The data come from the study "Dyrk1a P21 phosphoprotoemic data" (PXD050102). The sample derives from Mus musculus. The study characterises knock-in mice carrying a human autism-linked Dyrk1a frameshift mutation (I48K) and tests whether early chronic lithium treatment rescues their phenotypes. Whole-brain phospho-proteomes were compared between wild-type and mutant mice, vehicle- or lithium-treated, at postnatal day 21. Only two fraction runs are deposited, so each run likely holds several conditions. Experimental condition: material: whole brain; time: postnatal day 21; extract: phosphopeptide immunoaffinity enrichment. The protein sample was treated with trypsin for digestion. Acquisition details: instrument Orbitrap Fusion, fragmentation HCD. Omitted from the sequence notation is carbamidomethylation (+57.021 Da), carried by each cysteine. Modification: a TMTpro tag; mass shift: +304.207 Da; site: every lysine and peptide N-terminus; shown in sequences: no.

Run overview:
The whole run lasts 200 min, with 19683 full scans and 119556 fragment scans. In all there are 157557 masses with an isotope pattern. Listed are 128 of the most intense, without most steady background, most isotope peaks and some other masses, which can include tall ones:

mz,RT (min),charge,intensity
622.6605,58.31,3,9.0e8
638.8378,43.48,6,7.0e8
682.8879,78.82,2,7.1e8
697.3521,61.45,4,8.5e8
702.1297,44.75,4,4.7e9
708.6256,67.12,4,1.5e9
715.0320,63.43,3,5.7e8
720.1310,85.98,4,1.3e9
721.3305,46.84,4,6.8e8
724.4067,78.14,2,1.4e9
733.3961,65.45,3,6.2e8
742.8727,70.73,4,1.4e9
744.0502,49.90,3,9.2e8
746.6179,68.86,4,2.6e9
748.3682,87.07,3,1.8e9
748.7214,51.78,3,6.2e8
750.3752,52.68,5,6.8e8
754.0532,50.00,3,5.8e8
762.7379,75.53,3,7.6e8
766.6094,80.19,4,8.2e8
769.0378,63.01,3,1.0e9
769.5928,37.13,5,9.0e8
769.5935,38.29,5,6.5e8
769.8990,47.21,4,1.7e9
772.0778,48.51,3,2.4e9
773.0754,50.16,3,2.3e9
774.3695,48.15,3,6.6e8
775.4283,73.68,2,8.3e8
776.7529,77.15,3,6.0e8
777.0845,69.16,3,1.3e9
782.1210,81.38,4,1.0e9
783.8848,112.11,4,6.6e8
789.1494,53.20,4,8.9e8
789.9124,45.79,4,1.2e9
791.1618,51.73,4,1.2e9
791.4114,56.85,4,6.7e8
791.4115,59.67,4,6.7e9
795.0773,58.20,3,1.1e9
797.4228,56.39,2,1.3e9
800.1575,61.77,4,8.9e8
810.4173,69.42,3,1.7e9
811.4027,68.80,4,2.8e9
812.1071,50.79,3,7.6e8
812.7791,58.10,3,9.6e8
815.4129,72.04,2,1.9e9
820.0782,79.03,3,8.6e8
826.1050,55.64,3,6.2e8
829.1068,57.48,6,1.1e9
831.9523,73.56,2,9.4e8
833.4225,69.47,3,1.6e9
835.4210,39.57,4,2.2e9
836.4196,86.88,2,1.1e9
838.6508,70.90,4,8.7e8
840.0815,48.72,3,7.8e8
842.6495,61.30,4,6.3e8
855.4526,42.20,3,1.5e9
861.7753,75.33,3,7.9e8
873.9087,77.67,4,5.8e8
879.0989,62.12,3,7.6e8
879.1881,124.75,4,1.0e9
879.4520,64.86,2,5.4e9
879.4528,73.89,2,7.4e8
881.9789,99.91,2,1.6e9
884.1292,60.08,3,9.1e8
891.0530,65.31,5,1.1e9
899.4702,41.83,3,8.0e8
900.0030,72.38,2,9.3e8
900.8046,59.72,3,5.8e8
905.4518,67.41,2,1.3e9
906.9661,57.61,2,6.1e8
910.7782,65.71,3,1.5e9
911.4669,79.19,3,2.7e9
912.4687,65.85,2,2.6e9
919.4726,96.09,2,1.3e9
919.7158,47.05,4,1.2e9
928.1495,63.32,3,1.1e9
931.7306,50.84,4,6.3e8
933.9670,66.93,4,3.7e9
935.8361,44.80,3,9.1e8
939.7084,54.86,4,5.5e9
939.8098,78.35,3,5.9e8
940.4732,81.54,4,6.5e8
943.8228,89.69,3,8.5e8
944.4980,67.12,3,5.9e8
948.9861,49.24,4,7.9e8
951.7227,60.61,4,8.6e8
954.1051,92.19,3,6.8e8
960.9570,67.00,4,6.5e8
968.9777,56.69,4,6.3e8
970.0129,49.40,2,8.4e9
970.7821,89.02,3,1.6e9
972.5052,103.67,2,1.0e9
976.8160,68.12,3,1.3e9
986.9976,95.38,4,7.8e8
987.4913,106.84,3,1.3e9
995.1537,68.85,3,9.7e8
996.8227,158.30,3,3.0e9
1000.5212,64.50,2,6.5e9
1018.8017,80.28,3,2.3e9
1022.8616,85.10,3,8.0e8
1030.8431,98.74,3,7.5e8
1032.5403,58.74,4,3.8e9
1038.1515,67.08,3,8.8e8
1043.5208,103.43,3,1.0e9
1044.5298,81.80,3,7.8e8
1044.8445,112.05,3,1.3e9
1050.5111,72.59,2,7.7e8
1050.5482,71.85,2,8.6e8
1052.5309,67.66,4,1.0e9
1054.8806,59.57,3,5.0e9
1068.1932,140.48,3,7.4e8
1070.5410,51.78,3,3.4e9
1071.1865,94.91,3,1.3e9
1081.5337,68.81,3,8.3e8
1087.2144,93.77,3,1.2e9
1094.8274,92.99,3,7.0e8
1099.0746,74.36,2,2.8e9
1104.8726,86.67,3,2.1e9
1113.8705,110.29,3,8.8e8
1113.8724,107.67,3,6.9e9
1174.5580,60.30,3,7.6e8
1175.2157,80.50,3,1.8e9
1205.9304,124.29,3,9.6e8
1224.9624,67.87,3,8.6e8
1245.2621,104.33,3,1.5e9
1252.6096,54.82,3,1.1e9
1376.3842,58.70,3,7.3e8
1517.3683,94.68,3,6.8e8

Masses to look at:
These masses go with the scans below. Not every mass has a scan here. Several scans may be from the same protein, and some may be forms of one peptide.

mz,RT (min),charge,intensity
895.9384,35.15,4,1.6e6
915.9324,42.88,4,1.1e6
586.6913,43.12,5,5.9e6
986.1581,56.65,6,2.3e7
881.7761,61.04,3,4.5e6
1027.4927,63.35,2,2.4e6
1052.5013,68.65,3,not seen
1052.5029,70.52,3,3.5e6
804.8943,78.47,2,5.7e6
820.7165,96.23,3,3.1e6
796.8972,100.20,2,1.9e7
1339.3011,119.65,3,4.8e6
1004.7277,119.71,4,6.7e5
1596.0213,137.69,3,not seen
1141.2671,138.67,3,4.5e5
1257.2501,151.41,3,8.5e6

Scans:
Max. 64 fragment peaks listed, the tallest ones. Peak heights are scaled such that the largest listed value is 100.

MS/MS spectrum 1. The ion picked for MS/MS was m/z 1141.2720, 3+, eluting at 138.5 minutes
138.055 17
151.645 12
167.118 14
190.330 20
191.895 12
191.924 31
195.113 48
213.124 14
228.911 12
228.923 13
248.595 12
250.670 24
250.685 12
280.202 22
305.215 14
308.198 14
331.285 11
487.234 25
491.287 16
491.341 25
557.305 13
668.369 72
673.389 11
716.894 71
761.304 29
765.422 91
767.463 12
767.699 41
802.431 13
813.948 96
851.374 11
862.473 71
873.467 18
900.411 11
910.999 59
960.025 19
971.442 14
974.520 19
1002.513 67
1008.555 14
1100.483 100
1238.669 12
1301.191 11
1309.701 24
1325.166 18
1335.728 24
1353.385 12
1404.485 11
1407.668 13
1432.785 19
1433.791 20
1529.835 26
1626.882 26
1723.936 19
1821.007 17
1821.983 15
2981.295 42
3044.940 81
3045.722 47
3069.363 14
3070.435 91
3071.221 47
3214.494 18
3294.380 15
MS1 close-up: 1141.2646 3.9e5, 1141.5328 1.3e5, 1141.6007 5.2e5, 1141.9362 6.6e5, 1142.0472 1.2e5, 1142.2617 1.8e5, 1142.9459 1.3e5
Proposed sequence: ADS[Phospho]LEAEPPLPPPPPPPPPGESVLVPTSPR - 0.90
From: E3 ubiquitin-protein ligase MARCHF11 (Marchf11, Q8CBH7)
Annotation: 167.118 -> int(PP-CO), 195.113 -> int(PP), 305.215 -> cleaved tag, 308.198 -> int(PPL), 557.305 -> y5, 668.369 -> y13 2+, 673.389 -> b4-H3PO4, 716.894 -> y14 2+, 765.422 -> y15 2+, 802.431 -> b5-H3PO4, 813.948 -> y16 2+, 862.473 -> y17 2+, 873.467 -> b6-H3PO4, 900.411 -> b5, 910.999 -> y18 2+, 971.442 -> b6, 1002.513 -> b7-H3PO4, 1100.483 -> b7, 1238.669 -> y12, 1309.701 -> b10-H3PO4, 1335.728 -> y13, 1407.668 -> b10, 1432.785 -> y14, 1433.791 -> y14 isotope, 1529.835 -> y15, 1626.882 -> y16, 1723.936 -> y17, 1821.007 -> y18

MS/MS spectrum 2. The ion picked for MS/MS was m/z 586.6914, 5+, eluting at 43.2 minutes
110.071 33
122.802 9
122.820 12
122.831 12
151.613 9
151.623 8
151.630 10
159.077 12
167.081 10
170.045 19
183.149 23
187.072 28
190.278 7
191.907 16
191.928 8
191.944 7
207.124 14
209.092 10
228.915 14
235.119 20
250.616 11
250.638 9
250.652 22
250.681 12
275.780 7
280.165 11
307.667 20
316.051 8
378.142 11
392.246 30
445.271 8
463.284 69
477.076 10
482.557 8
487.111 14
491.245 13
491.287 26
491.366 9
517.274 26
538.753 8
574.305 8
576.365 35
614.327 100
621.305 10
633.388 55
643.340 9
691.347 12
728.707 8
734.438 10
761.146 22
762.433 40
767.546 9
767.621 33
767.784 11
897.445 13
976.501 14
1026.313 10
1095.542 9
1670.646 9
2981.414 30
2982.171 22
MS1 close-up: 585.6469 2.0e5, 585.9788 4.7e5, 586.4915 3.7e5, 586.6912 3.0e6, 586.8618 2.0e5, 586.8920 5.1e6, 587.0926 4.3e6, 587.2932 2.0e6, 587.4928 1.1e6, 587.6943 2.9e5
Proposed sequence: SALGEPIS[Phospho]PTGDHHGLPHQPPASSR - 0.80 or SALGEPISPT[Phospho]GDHHGLPHQPPASSR - 0.05
Too few site-determining ions to place the modification firmly.
From: von Willebrand factor A domain-containing protein 5B2 (Vwa5b2, Q3UR50)
Annotation, taking the likeliest candidate: 110.071 -> immonium H, 307.667 -> y6 2+, 378.142 -> int(PIS[Phospho]), 392.246 -> b1, 445.271 -> b2-H2O, 463.284 -> b2, 517.274 -> y5, 576.365 -> b3, 614.327 -> y6, 633.388 -> b4, 734.438 -> a5, 762.433 -> b5, 976.501 -> y9

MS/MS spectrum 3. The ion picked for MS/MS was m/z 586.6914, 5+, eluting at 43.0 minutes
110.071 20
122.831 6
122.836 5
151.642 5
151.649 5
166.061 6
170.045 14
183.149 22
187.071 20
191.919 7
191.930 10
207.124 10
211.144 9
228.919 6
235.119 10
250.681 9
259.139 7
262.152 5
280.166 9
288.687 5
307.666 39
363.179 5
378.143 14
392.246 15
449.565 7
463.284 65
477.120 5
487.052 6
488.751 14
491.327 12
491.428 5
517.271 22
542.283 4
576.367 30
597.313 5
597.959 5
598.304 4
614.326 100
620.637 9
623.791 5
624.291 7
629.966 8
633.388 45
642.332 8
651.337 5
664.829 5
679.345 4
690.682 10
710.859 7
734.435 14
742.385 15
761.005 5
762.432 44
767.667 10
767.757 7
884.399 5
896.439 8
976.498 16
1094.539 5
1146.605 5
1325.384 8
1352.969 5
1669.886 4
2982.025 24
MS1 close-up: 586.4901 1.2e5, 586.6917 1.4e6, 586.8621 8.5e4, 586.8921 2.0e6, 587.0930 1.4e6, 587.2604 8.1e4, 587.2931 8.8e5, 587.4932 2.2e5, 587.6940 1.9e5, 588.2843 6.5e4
Proposed sequence: SALGEPIS[Phospho]PTGDHHGLPHQPPASSR - 0.90 or SALGEPISPT[Phospho]GDHHGLPHQPPASSR - 0.05
Too few site-determining ions to place the modification firmly.
From: von Willebrand factor A domain-containing protein 5B2 (Vwa5b2, Q3UR50)
Annotation, taking the likeliest candidate: 110.071 -> immonium H, 183.149 -> int(PI-CO), 187.071 -> int(GE), 207.124 -> int(PH-CO), 211.144 -> int(PI), 235.119 -> int(PH), 259.139 -> y5 2+, 262.152 -> y2, 307.666 -> y6 2+, 363.179 -> y7-NH3 2+, 378.143 -> int(PIS[Phospho]), 392.246 -> b1, 463.284 -> b2, 488.751 -> y9 2+, 517.271 -> y5, 576.367 -> b3, 614.326 -> y6, 633.388 -> b4, 642.332 -> y12 2+, 710.859 -> y13 2+, 734.435 -> a5, 742.385 -> y7, 762.432 -> b5, 976.498 -> y9, 1094.539 -> b18 2+, 1146.605 -> y11

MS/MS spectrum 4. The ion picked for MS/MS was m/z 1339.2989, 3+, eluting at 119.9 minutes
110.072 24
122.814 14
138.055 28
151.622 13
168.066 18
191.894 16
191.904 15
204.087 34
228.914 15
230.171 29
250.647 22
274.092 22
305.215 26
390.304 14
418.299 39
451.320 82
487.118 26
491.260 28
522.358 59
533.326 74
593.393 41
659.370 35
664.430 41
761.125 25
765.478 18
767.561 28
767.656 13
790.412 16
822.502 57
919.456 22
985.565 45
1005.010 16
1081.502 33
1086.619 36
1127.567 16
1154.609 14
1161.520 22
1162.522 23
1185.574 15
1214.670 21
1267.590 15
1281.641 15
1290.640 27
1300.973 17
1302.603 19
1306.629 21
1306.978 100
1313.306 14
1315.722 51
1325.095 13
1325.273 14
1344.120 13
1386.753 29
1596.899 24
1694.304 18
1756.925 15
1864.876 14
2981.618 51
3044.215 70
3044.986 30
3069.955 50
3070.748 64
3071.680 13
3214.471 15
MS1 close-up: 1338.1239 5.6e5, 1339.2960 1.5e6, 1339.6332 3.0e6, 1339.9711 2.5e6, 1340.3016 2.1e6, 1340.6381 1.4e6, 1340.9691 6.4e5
Proposed sequence: LDGS[Phospho]METTSEIVDSASHDCPLATQTYGTAAAK - 0.95
From: WD repeat domain phosphoinositide-interacting protein 2 (Wipi2, Q80W47)
Annotation: 110.072 -> immonium H, 305.215 -> cleaved tag, 390.304 -> a1, 418.299 -> b1, 451.320 -> y1, 522.358 -> y2, 533.326 -> b2, 593.393 -> y3, 659.370 -> b4-H3PO4, 664.430 -> y4, 765.478 -> y5, 790.412 -> b5-H3PO4, 822.502 -> y6, 919.456 -> b6-H3PO4, 985.565 -> y7, 1005.010 -> y16 2+, 1081.502 -> b18-H3PO4 2+, 1086.619 -> y8, 1127.567 -> y19 2+, 1161.520 -> b19-H3PO4 2+, 1214.670 -> y9, 1306.629 -> parent-H3PO4 3+, 1315.722 -> y10, 1386.753 -> y11, 1596.899 -> y13, 1756.925 -> y14

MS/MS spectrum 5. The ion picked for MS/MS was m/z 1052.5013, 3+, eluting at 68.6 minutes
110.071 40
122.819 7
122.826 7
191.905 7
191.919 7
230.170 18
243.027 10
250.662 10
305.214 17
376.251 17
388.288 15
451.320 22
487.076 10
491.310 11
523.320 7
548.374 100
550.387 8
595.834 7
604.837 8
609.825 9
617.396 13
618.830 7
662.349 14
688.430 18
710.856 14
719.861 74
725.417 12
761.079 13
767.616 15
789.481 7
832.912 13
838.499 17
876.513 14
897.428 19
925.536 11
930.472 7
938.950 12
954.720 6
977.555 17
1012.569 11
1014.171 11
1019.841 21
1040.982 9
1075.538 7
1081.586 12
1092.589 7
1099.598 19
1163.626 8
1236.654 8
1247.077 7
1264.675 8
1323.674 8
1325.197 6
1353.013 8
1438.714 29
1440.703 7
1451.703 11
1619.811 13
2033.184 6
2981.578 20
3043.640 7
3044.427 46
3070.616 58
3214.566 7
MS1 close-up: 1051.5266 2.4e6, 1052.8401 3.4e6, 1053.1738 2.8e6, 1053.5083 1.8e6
Proposed sequence: AFTTISSSHSDPEETADTSTAS[Phospho]PK - 0.99
From: Coiled-coil domain-containing protein 66 (Ccdc66, Q6NS45)
Annotation: 110.071 -> immonium H, 305.214 -> cleaved tag, 376.251 -> b1, 451.320 -> y1, 523.320 -> b2, 548.374 -> y2, 609.825 -> b9-H2O 2+, 617.396 -> y3-H3PO4, 618.830 -> b9 2+, 662.349 -> b10 2+, 688.430 -> y4-H3PO4, 710.856 -> b11-H2O 2+, 719.861 -> b11 2+, 725.417 -> b4, 789.481 -> y5-H3PO4, 832.912 -> b13 2+, 838.499 -> b5, 876.513 -> y6-H3PO4, 897.428 -> b14 2+, 925.536 -> b6, 938.950 -> b15-H2O 2+, 977.555 -> y7-H3PO4, 1012.569 -> b7, 1019.841 -> parent-H3PO4 3+, 1040.982 -> b17 2+, 1075.538 -> y7, 1081.586 -> b8-H2O, 1092.589 -> y8-H3PO4, 1099.598 -> b8, 1163.626 -> y9-H3PO4, 1236.654 -> b9, 1264.675 -> y10-H3PO4, 1323.674 -> b10, 1438.714 -> b11, 1619.811 -> y13-H3PO4

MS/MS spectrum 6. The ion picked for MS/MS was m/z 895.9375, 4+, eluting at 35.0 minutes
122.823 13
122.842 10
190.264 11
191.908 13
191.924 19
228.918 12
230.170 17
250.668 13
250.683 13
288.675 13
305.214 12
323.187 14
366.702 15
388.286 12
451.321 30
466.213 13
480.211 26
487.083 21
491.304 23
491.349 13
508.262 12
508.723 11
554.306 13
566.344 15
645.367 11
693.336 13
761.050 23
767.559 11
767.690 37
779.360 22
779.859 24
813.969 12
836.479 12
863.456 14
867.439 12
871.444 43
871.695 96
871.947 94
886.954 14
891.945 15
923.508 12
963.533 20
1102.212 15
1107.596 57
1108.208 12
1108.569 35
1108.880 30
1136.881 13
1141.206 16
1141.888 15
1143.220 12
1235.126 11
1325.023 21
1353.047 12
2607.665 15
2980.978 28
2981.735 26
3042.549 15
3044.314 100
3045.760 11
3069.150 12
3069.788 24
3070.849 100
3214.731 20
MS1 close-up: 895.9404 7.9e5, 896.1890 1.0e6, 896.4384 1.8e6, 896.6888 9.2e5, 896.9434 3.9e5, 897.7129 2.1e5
Proposed sequence: RDS[Phospho]SEGPPGSEGDGGGQSKPSSGGGVDK - 0.85 or RDSS[Phospho]EGPPGSEGDGGGQSKPSSGGGVDK - 0.10
Too few site-determining ions to place the modification firmly.
From: SNF-related serine/threonine-protein kinase (Snrk, Q8VDU5)
Annotation, taking the likeliest candidate: 288.675 -> b2 2+, 305.214 -> cleaved tag, 323.187 -> b3-H3PO4 2+, 366.702 -> b4-H3PO4 2+, 451.321 -> y1, 480.211 -> b5 2+, 508.262 -> b7-H3PO4 2+, 508.723 -> b6 2+, 554.306 -> y9 2+, 566.344 -> y2, 645.367 -> b3-H3PO4, 693.336 -> b11-H3PO4 2+, 779.360 -> b13-H3PO4 2+, 779.859 -> b13-H3PO4 2+ isotope, 813.969 -> y11 2+, 836.479 -> y6, 871.444 -> parent-H3PO4 4+, 871.695 -> parent-H3PO4 4+ isotope, 871.947 -> parent-H3PO4 4+ 2nd isotope, 923.508 -> y7, 963.533 -> y15 2+, 1107.596 -> y9

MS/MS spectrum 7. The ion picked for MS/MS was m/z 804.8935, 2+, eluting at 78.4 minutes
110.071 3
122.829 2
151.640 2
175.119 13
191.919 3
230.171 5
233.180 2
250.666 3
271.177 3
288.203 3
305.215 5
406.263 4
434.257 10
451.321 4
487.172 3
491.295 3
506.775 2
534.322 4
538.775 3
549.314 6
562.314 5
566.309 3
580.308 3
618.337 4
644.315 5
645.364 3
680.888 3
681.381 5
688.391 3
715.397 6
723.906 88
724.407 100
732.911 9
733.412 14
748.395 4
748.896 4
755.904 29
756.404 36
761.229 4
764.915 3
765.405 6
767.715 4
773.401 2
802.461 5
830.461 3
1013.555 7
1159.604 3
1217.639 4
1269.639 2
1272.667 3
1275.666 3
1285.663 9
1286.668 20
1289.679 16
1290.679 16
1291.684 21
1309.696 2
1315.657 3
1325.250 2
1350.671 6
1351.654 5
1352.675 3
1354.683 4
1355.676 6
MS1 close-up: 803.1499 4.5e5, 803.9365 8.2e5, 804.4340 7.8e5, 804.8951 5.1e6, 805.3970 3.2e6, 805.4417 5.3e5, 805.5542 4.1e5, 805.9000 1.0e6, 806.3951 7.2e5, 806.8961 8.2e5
Proposed sequence: EQM[Oxidation]AIS[Phospho]GGFIR - 0.99
From: Synaptosomal-associated protein 25 (Snap25, P60879)
Annotation: 175.119 -> y1, 271.177 -> y2-NH3, 288.203 -> y2, 305.215 -> cleaved tag, 406.263 -> a1, 434.257 -> b1, 534.322 -> a2, 549.314 -> y5, 562.314 -> b2, 618.337 -> y6-H3PO4, 755.904 -> parent-H3PO4 2+, 756.404 -> parent-H3PO4 2+ isotope, 802.461 -> y8-H3PO4

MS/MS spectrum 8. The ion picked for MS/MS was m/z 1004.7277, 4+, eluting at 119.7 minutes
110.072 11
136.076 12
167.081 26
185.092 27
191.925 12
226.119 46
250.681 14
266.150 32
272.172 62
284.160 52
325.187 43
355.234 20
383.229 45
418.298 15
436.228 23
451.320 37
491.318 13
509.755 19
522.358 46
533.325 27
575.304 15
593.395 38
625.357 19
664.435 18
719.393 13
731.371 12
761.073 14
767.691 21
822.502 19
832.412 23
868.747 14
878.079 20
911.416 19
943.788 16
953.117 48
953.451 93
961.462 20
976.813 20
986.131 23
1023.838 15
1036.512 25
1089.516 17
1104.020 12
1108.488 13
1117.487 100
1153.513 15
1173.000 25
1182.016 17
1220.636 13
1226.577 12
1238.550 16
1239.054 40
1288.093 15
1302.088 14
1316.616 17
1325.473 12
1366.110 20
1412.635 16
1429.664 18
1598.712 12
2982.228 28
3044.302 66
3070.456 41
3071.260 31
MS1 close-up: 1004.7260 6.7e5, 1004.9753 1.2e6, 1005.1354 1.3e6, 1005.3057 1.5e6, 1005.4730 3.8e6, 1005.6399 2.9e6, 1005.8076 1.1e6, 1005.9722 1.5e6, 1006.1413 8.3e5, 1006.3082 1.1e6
The same neutral mass as scan 4, at another charge and at about the same time. The peaks in common include that scan's b1, b2, y1, y2, y3, y4 and y6.
Proposed sequence: LDGS[Phospho]METTSEIVDSASHDCPLATQTYGTAAAK - 0.50 or LDGSMETTSEIVDSASHDCPLATQTY[Phospho]GTAAAK - 0.15 or LDGSMET[Phospho]TSEIVDSASHDCPLATQTYGTAAAK - 0.05
Too few site-determining ions to place the modification firmly.
From: WD repeat domain phosphoinositide-interacting protein 2 (Wipi2, Q80W47), if the peptide is right
Annotation, taking the likeliest candidate: 110.072 -> immonium H, 136.076 -> immonium Y, 418.298 -> b1, 451.320 -> y1, 522.358 -> y2, 533.325 -> b2, 593.395 -> y3, 664.435 -> y4, 822.502 -> y6

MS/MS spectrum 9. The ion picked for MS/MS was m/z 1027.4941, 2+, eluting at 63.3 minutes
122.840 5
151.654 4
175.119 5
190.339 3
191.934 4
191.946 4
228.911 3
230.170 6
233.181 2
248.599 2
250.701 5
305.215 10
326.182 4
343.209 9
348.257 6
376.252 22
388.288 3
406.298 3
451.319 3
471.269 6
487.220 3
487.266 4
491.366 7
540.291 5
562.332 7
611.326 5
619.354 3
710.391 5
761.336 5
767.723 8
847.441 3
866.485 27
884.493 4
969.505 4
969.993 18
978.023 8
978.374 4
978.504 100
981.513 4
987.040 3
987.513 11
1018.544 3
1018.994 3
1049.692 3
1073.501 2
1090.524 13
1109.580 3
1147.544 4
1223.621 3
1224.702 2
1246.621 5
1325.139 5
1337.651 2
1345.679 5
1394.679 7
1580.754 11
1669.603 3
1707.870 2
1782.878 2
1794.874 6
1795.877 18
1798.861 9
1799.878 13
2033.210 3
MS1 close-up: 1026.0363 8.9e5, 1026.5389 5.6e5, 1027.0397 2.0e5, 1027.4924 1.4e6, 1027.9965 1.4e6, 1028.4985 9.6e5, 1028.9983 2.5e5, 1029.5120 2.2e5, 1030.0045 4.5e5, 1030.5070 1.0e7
Proposed sequence: AWGNNQDGVVAS[Phospho]QPAR - 0.99
From: Synaptosomal-associated protein 25 (Snap25, P60879)
Annotation: 175.119 -> y1, 305.215 -> cleaved tag, 326.182 -> y3-NH3, 343.209 -> y3, 348.257 -> a1, 376.252 -> b1, 471.269 -> y4, 540.291 -> y5-H3PO4, 562.332 -> b2, 611.326 -> y6-H3PO4, 619.354 -> b3, 710.391 -> y7-H3PO4, 847.441 -> b5, 866.485 -> y9-H3PO4, 978.504 -> parent-H3PO4 2+, 981.513 -> y10-H3PO4, 1073.501 -> b7-NH3, 1090.524 -> b7, 1109.580 -> y11-H3PO4, 1147.544 -> b8, 1223.621 -> y12-H3PO4, 1246.621 -> b9, 1337.651 -> y13-H3PO4, 1345.679 -> b10, 1394.679 -> y14-H3PO4, 1580.754 -> y15-H3PO4

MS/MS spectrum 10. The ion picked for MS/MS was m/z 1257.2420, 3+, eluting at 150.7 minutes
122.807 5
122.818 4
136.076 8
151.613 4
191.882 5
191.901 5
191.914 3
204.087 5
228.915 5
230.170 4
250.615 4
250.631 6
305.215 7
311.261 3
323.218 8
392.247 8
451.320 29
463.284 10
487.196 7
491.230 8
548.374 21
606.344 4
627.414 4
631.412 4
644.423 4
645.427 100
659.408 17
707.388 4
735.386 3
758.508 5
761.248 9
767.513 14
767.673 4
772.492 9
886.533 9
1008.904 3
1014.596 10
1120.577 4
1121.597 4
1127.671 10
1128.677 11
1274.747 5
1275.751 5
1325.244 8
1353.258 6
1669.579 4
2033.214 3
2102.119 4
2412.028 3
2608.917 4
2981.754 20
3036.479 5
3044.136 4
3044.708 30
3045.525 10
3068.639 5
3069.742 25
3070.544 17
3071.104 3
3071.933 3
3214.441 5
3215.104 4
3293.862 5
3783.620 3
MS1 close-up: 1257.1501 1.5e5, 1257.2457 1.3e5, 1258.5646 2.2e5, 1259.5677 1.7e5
Proposed sequence: SAPVLNQIFEEGES[Phospho]DDEFDM[Oxidation]DENLPPK - 0.90
From: SNF-related serine/threonine-protein kinase (Snrk, Q8VDU5)
Annotation: 305.215 -> cleaved tag, 323.218 -> y3 2+, 392.247 -> b1, 451.320 -> y1, 463.284 -> b2, 548.374 -> y2, 627.414 -> y3-H2O, 631.412 -> a4, 645.427 -> y3, 659.408 -> b4, 758.508 -> y4, 772.492 -> b5, 886.533 -> b6, 1014.596 -> b7, 1127.671 -> b8, 1128.677 -> b8 isotope, 1274.747 -> b9, 1275.751 -> b9 isotope

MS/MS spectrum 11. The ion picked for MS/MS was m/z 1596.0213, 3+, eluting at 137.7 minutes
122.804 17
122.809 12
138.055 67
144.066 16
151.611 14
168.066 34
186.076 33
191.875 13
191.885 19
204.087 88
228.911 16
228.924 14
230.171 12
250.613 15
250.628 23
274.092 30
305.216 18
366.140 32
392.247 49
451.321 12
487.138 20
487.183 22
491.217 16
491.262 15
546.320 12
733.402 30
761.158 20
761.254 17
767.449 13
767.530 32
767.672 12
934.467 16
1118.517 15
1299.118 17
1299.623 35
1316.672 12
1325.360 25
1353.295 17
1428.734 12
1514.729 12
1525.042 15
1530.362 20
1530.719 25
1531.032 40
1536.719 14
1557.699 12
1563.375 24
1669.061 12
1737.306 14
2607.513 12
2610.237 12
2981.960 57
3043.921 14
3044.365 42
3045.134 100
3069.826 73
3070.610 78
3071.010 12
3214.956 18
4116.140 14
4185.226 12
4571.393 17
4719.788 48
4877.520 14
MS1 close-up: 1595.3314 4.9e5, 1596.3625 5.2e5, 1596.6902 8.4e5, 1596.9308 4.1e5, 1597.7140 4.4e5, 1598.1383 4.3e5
Proposed sequence: SPGLCDDS[Phospho]PTSCFGVGS[Phospho]PEEERPTWEQPTATPDVFSGPAR selected as M+1 - 0.30 or SPGLCDDS[Phospho]PTSCFGVGSPEEERPTWEQPTAT[Phospho]PDVFSGPAR selected as M+1 - 0.15
Too few site-determining ions to place the modification firmly.
From: von Willebrand factor A domain-containing protein 5B2 (Vwa5b2, Q3UR50), if the peptide is right
Annotation, taking the likeliest candidate: 305.216 -> cleaved tag, 392.247 -> b1, 546.320 -> b3, 733.402 -> y7, 934.467 -> b6, 1118.517 -> b8-H3PO4, 1299.118 -> y23 2+, 1299.623 -> y23 2+ isotope

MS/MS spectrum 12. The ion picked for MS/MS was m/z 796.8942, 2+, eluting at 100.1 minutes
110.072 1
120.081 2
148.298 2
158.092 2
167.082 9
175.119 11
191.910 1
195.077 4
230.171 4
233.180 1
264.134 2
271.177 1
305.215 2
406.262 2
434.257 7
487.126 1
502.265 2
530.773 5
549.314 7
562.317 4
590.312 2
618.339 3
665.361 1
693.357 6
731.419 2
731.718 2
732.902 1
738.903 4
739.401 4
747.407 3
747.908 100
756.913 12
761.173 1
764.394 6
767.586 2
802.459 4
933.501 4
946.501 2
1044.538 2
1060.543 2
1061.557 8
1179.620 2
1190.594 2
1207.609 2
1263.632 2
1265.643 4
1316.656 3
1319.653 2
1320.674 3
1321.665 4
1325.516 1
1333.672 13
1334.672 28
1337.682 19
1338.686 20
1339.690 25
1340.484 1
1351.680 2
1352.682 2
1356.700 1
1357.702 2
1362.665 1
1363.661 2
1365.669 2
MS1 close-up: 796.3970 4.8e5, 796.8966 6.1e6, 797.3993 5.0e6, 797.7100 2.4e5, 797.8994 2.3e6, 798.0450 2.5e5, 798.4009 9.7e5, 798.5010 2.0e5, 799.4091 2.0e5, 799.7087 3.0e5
Relative to scan 7, the neutral mass is about 16.00 Da lighter. The peaks in common include that scan's b1, b2, y1 and y5.
Proposed sequence: EQMAIS[Phospho]GGFIR - 0.99
From: Synaptosomal-associated protein 25 (Snap25, P60879)
Annotation: 120.081 -> immonium F, 158.092 -> y1-NH3, 175.119 -> y1, 271.177 -> y2-NH3, 305.215 -> cleaved tag, 406.262 -> a1, 434.257 -> b1, 549.314 -> y5, 562.317 -> b2, 618.339 -> y6-H3PO4, 665.361 -> a3, 693.357 -> b3, 731.419 -> y7-H3PO4, 747.908 -> parent-H3PO4 2+, 764.394 -> b4, 802.459 -> y8-H3PO4, 933.501 -> y9-H3PO4, 946.501 -> b6-H3PO4, 1060.543 -> b8-H3PO4, 1061.557 -> y10-H3PO4, 1207.609 -> b9-H3PO4

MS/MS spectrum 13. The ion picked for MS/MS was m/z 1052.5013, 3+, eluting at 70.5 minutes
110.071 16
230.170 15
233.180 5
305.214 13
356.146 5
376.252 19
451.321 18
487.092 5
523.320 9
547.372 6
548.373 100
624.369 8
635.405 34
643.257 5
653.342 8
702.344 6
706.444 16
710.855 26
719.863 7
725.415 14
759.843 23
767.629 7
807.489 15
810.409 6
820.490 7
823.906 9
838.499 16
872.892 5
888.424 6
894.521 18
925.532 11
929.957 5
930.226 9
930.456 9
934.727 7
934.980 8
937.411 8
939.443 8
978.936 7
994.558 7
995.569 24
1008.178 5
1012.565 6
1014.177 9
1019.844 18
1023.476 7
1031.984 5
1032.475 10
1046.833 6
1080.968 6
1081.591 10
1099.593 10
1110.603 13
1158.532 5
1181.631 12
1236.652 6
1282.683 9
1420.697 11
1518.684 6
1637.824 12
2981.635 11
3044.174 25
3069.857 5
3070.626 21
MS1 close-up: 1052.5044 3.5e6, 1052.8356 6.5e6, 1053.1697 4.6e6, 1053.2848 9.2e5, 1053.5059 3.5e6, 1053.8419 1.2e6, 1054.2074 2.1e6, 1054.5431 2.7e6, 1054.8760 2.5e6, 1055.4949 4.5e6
The same precursor as scan 5, but 2 min later. A modification may sit on another residue here, which would move the fragments between the two sites. The peaks in common include scan 5's b4, b5, b6, b7, b8, b9, y1 and y2.
Proposed sequence: AFTTISSSHS[Phospho]DPEETADTSTASPK - 0.98
From: Coiled-coil domain-containing protein 66 (Ccdc66, Q6NS45)
Annotation: 110.071 -> immonium H, 305.214 -> cleaved tag, 356.146 -> int(PEE), 376.252 -> b1, 451.321 -> y1, 523.320 -> b2, 548.373 -> y2, 624.369 -> b3, 635.405 -> y3, 643.257 -> int(PEETAD), 653.342 -> b10-H3PO4 2+, 706.444 -> y4, 710.855 -> b11-H3PO4 2+, 725.415 -> b4, 759.843 -> b11 2+, 807.489 -> y5, 810.409 -> y13-H2O 2+, 820.490 -> b5-H2O, 823.906 -> b13-H3PO4 2+, 838.499 -> b5, 872.892 -> b13 2+, 888.424 -> b14-H3PO4 2+, 894.521 -> y6, 925.532 -> b6, 937.411 -> b14 2+, 978.936 -> b15-H2O 2+, 994.558 -> b7-H2O, 995.569 -> y7, 1012.565 -> b7, 1019.844 -> parent-H3PO4 3+, 1023.476 -> y17-H3PO4 2+, 1031.984 -> b17-H3PO4 2+, 1046.833 -> parent-NH3 3+, 1080.968 -> b17 2+, 1081.591 -> b8-H2O, 1099.593 -> b8, 1110.603 -> y8, 1181.631 -> y9, 1236.652 -> b9, 1282.683 -> y10, 1420.697 -> b11-H3PO4, 1518.684 -> b11, 1637.824 -> y13

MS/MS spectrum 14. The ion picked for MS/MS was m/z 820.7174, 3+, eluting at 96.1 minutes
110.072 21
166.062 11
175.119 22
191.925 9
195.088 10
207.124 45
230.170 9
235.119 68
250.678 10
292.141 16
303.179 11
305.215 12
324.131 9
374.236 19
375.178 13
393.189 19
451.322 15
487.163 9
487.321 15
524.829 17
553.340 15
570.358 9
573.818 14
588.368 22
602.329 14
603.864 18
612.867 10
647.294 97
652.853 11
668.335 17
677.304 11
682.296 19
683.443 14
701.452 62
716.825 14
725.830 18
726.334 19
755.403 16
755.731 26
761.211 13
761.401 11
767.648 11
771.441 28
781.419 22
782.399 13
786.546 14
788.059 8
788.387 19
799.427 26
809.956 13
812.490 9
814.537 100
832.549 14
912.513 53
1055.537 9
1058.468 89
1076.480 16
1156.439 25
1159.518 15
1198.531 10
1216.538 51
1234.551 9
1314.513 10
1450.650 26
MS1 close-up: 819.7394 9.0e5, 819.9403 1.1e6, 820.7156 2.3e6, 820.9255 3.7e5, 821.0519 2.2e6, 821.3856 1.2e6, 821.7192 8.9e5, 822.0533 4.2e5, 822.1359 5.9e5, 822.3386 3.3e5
Proposed sequence: S[Phospho]LTLLPHGTPSSAS[Phospho]PCSQR - 0.80 or S[Phospho]LTLLPHGTPSS[Phospho]ASPCSQR - 0.10 or S[Phospho]LTLLPHGTPS[Phospho]SASPCSQR - 0.05
Too few site-determining ions to place the modification firmly.
From: Oxysterol-binding protein-related protein 10 (Osbpl10, S4R1M9)
Annotation, taking the likeliest candidate: 110.072 -> immonium H, 175.119 -> y1, 195.088 -> int(HG), 207.124 -> int(PH-CO), 235.119 -> int(PH), 292.141 -> int(PHG), 303.179 -> y2, 305.215 -> cleaved tag, 393.189 -> int(PHGT), 487.321 -> b2-H3PO4, 524.829 -> b7-H3PO4 2+, 553.340 -> b8-H3PO4 2+, 573.818 -> b7 2+, 588.368 -> b3-H3PO4, 602.329 -> b8 2+, 603.864 -> b9-H3PO4 2+, 647.294 -> y5, 652.853 -> b9 2+, 668.335 -> b3-H2O, 677.304 -> y13-H3PO4 2+, 701.452 -> b4-H3PO4, 725.830 -> y14-H3PO4 2+, 726.334 -> y14-H3PO4 2+ isotope, 781.419 -> b4-H2O, 788.059 -> parent-H3PO4 3+, 788.387 -> parent-H3PO4 3+ isotope, 799.427 -> b4, 814.537 -> b5-H3PO4, 912.513 -> b5, 1058.468 -> y10-H3PO4, 1156.439 -> y10, 1159.518 -> y11-H3PO4, 1216.538 -> y12-H3PO4, 1314.513 -> y12, 1450.650 -> y14-H3PO4

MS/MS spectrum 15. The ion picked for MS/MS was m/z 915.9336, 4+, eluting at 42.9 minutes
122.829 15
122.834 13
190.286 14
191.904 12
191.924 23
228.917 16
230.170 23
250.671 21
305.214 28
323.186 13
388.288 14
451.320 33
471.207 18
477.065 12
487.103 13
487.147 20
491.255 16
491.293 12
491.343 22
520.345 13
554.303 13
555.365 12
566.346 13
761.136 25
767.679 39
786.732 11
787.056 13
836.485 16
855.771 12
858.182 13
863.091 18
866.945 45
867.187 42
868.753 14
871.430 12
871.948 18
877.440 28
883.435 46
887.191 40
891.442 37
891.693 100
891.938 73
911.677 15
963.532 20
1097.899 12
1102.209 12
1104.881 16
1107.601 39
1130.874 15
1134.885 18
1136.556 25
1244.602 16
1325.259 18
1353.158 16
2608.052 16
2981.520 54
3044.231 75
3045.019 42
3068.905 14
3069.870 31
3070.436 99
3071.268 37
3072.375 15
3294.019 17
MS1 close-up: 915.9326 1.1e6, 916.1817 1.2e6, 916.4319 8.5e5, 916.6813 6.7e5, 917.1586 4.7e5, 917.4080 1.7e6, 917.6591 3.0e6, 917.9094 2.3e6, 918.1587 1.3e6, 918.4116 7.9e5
Against scan 6, the neutral mass is about 79.98 Da heavier. Shared peaks include scan 6's y1, y2, y6, y9, y9 2+ and y15 2+.
Proposed sequence: RDS[Phospho]S[Phospho]EGPPGSEGDGGGQSKPSSGGGVDK - 0.85
From: SNF-related serine/threonine-protein kinase (Snrk, Q8VDU5)
Annotation: 305.214 -> cleaved tag, 323.186 -> b3-H3PO4 2+, 451.320 -> y1, 471.207 -> b5-H3PO4 2+, 554.303 -> y9 2+, 566.346 -> y2, 836.485 -> y6, 855.771 -> y22 3+, 891.442 -> parent-H3PO4 4+, 891.693 -> parent-H3PO4 4+ isotope, 891.938 -> parent-H3PO4 4+ 2nd isotope, 911.677 -> parent-NH3 4+, 963.532 -> y15 2+, 1107.601 -> y9

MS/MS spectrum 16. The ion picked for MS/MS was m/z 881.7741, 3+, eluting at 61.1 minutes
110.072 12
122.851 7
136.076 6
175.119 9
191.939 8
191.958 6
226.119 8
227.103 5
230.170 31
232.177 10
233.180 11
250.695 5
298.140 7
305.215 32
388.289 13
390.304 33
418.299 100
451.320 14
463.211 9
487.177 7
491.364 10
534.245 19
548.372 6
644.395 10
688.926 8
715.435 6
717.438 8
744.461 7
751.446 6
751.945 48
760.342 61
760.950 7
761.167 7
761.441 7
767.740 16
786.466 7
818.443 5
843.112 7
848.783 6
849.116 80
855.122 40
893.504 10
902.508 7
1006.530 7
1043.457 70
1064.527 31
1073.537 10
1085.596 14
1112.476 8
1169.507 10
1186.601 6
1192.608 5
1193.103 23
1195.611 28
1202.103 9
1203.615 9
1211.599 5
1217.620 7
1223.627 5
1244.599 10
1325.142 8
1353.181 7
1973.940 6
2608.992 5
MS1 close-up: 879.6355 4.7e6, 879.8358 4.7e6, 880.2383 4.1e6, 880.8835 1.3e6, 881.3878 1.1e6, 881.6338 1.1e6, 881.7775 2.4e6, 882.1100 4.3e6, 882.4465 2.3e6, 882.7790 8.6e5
Proposed sequence: LPEAATGKGS[Phospho]PGEPEAGACR - 0.99
From: E3 ubiquitin-protein ligase MARCHF11 (Marchf11, Q8CBH7)
Annotation: 175.119 -> y1, 227.103 -> int(PE), 298.140 -> int(PEA), 305.215 -> cleaved tag, 390.304 -> a1, 418.299 -> b1, 463.211 -> y4, 534.245 -> y5, 644.395 -> b3, 688.926 -> b8 2+, 715.435 -> b4, 717.438 -> b9 2+, 751.945 -> b10-H3PO4 2+, 760.342 -> y7, 786.466 -> b5, 849.116 -> parent-H3PO4 3+, 893.504 -> b13-H3PO4 2+, 1043.457 -> y10, 1064.527 -> y19-H3PO4 2+, 1112.476 -> y11-H3PO4, 1169.507 -> y12-H3PO4

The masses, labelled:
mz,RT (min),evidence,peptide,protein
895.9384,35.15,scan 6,RDS[Phospho]SEGPPGSEGDGGGQSKPSSGGGVDK (site uncertain),Snrk
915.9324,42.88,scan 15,RDS[Phospho]S[Phospho]EGPPGSEGDGGGQSKPSSGGGVDK,Snrk
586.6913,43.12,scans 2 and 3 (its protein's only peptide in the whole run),SALGEPIS[Phospho]PTGDHHGLPHQPPASSR (site uncertain),Vwa5b2 (rests on one peptide)
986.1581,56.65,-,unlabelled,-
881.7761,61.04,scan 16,LPEAATGKGS[Phospho]PGEPEAGACR,Marchf11
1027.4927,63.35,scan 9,AWGNNQDGVVAS[Phospho]QPAR,Snap25
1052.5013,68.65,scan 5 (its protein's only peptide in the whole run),AFTTISSSHSDPEETADTSTAS[Phospho]PK,Ccdc66 (rests on one peptide)
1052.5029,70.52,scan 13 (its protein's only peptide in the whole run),AFTTISSSHS[Phospho]DPEETADTSTASPK,Ccdc66 (rests on one peptide)
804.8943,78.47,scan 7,EQM[Oxidation]AIS[Phospho]GGFIR,Snap25
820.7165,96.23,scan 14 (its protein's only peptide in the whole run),S[Phospho]LTLLPHGTPSSAS[Phospho]PCSQR (site uncertain),Osbpl10 (rests on one peptide)
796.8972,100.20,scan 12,EQMAIS[Phospho]GGFIR,Snap25
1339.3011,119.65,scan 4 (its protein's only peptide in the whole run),LDGS[Phospho]METTSEIVDSASHDCPLATQTYGTAAAK,Wipi2 (rests on one peptide)
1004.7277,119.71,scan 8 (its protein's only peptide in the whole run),LDGS[Phospho]METTSEIVDSASHDCPLATQTYGTAAAK (uncertain),"Wipi2, if the peptide is right (rests on one peptide)"
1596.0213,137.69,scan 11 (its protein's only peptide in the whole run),SPGLCDDS[Phospho]PTSCFGVGS[Phospho]PEEERPTWEQPTATPDVFSGPAR selected as M+1 (only a guess),"Vwa5b2, if the peptide is right (rests on one peptide)"
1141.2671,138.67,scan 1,ADS[Phospho]LEAEPPLPPPPPPPPPGESVLVPTSPR,Marchf11
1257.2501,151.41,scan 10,SAPVLNQIFEEGES[Phospho]DDEFDM[Oxidation]DENLPPK,Snrk

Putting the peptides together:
- Scans 1 and 16: 2 peptides of E3 ubiquitin-protein ligase MARCHF11 (Marchf11, Q8CBH7). These scans cover residues 12-41 and 106-125 of its 400 residues.
- Scans 6, 10 and 15: 2 peptides of SNF-related serine/threonine-protein kinase (Snrk, Q8VDU5). These scans cover residues 482-508 and 567-594 of its 748 residues.
- Scans 7, 9 and 12: 2 peptides of Synaptosomal-associated protein 25 (Snap25, P60879). These scans cover residues 104-119 and 125-135 of its 206 residues.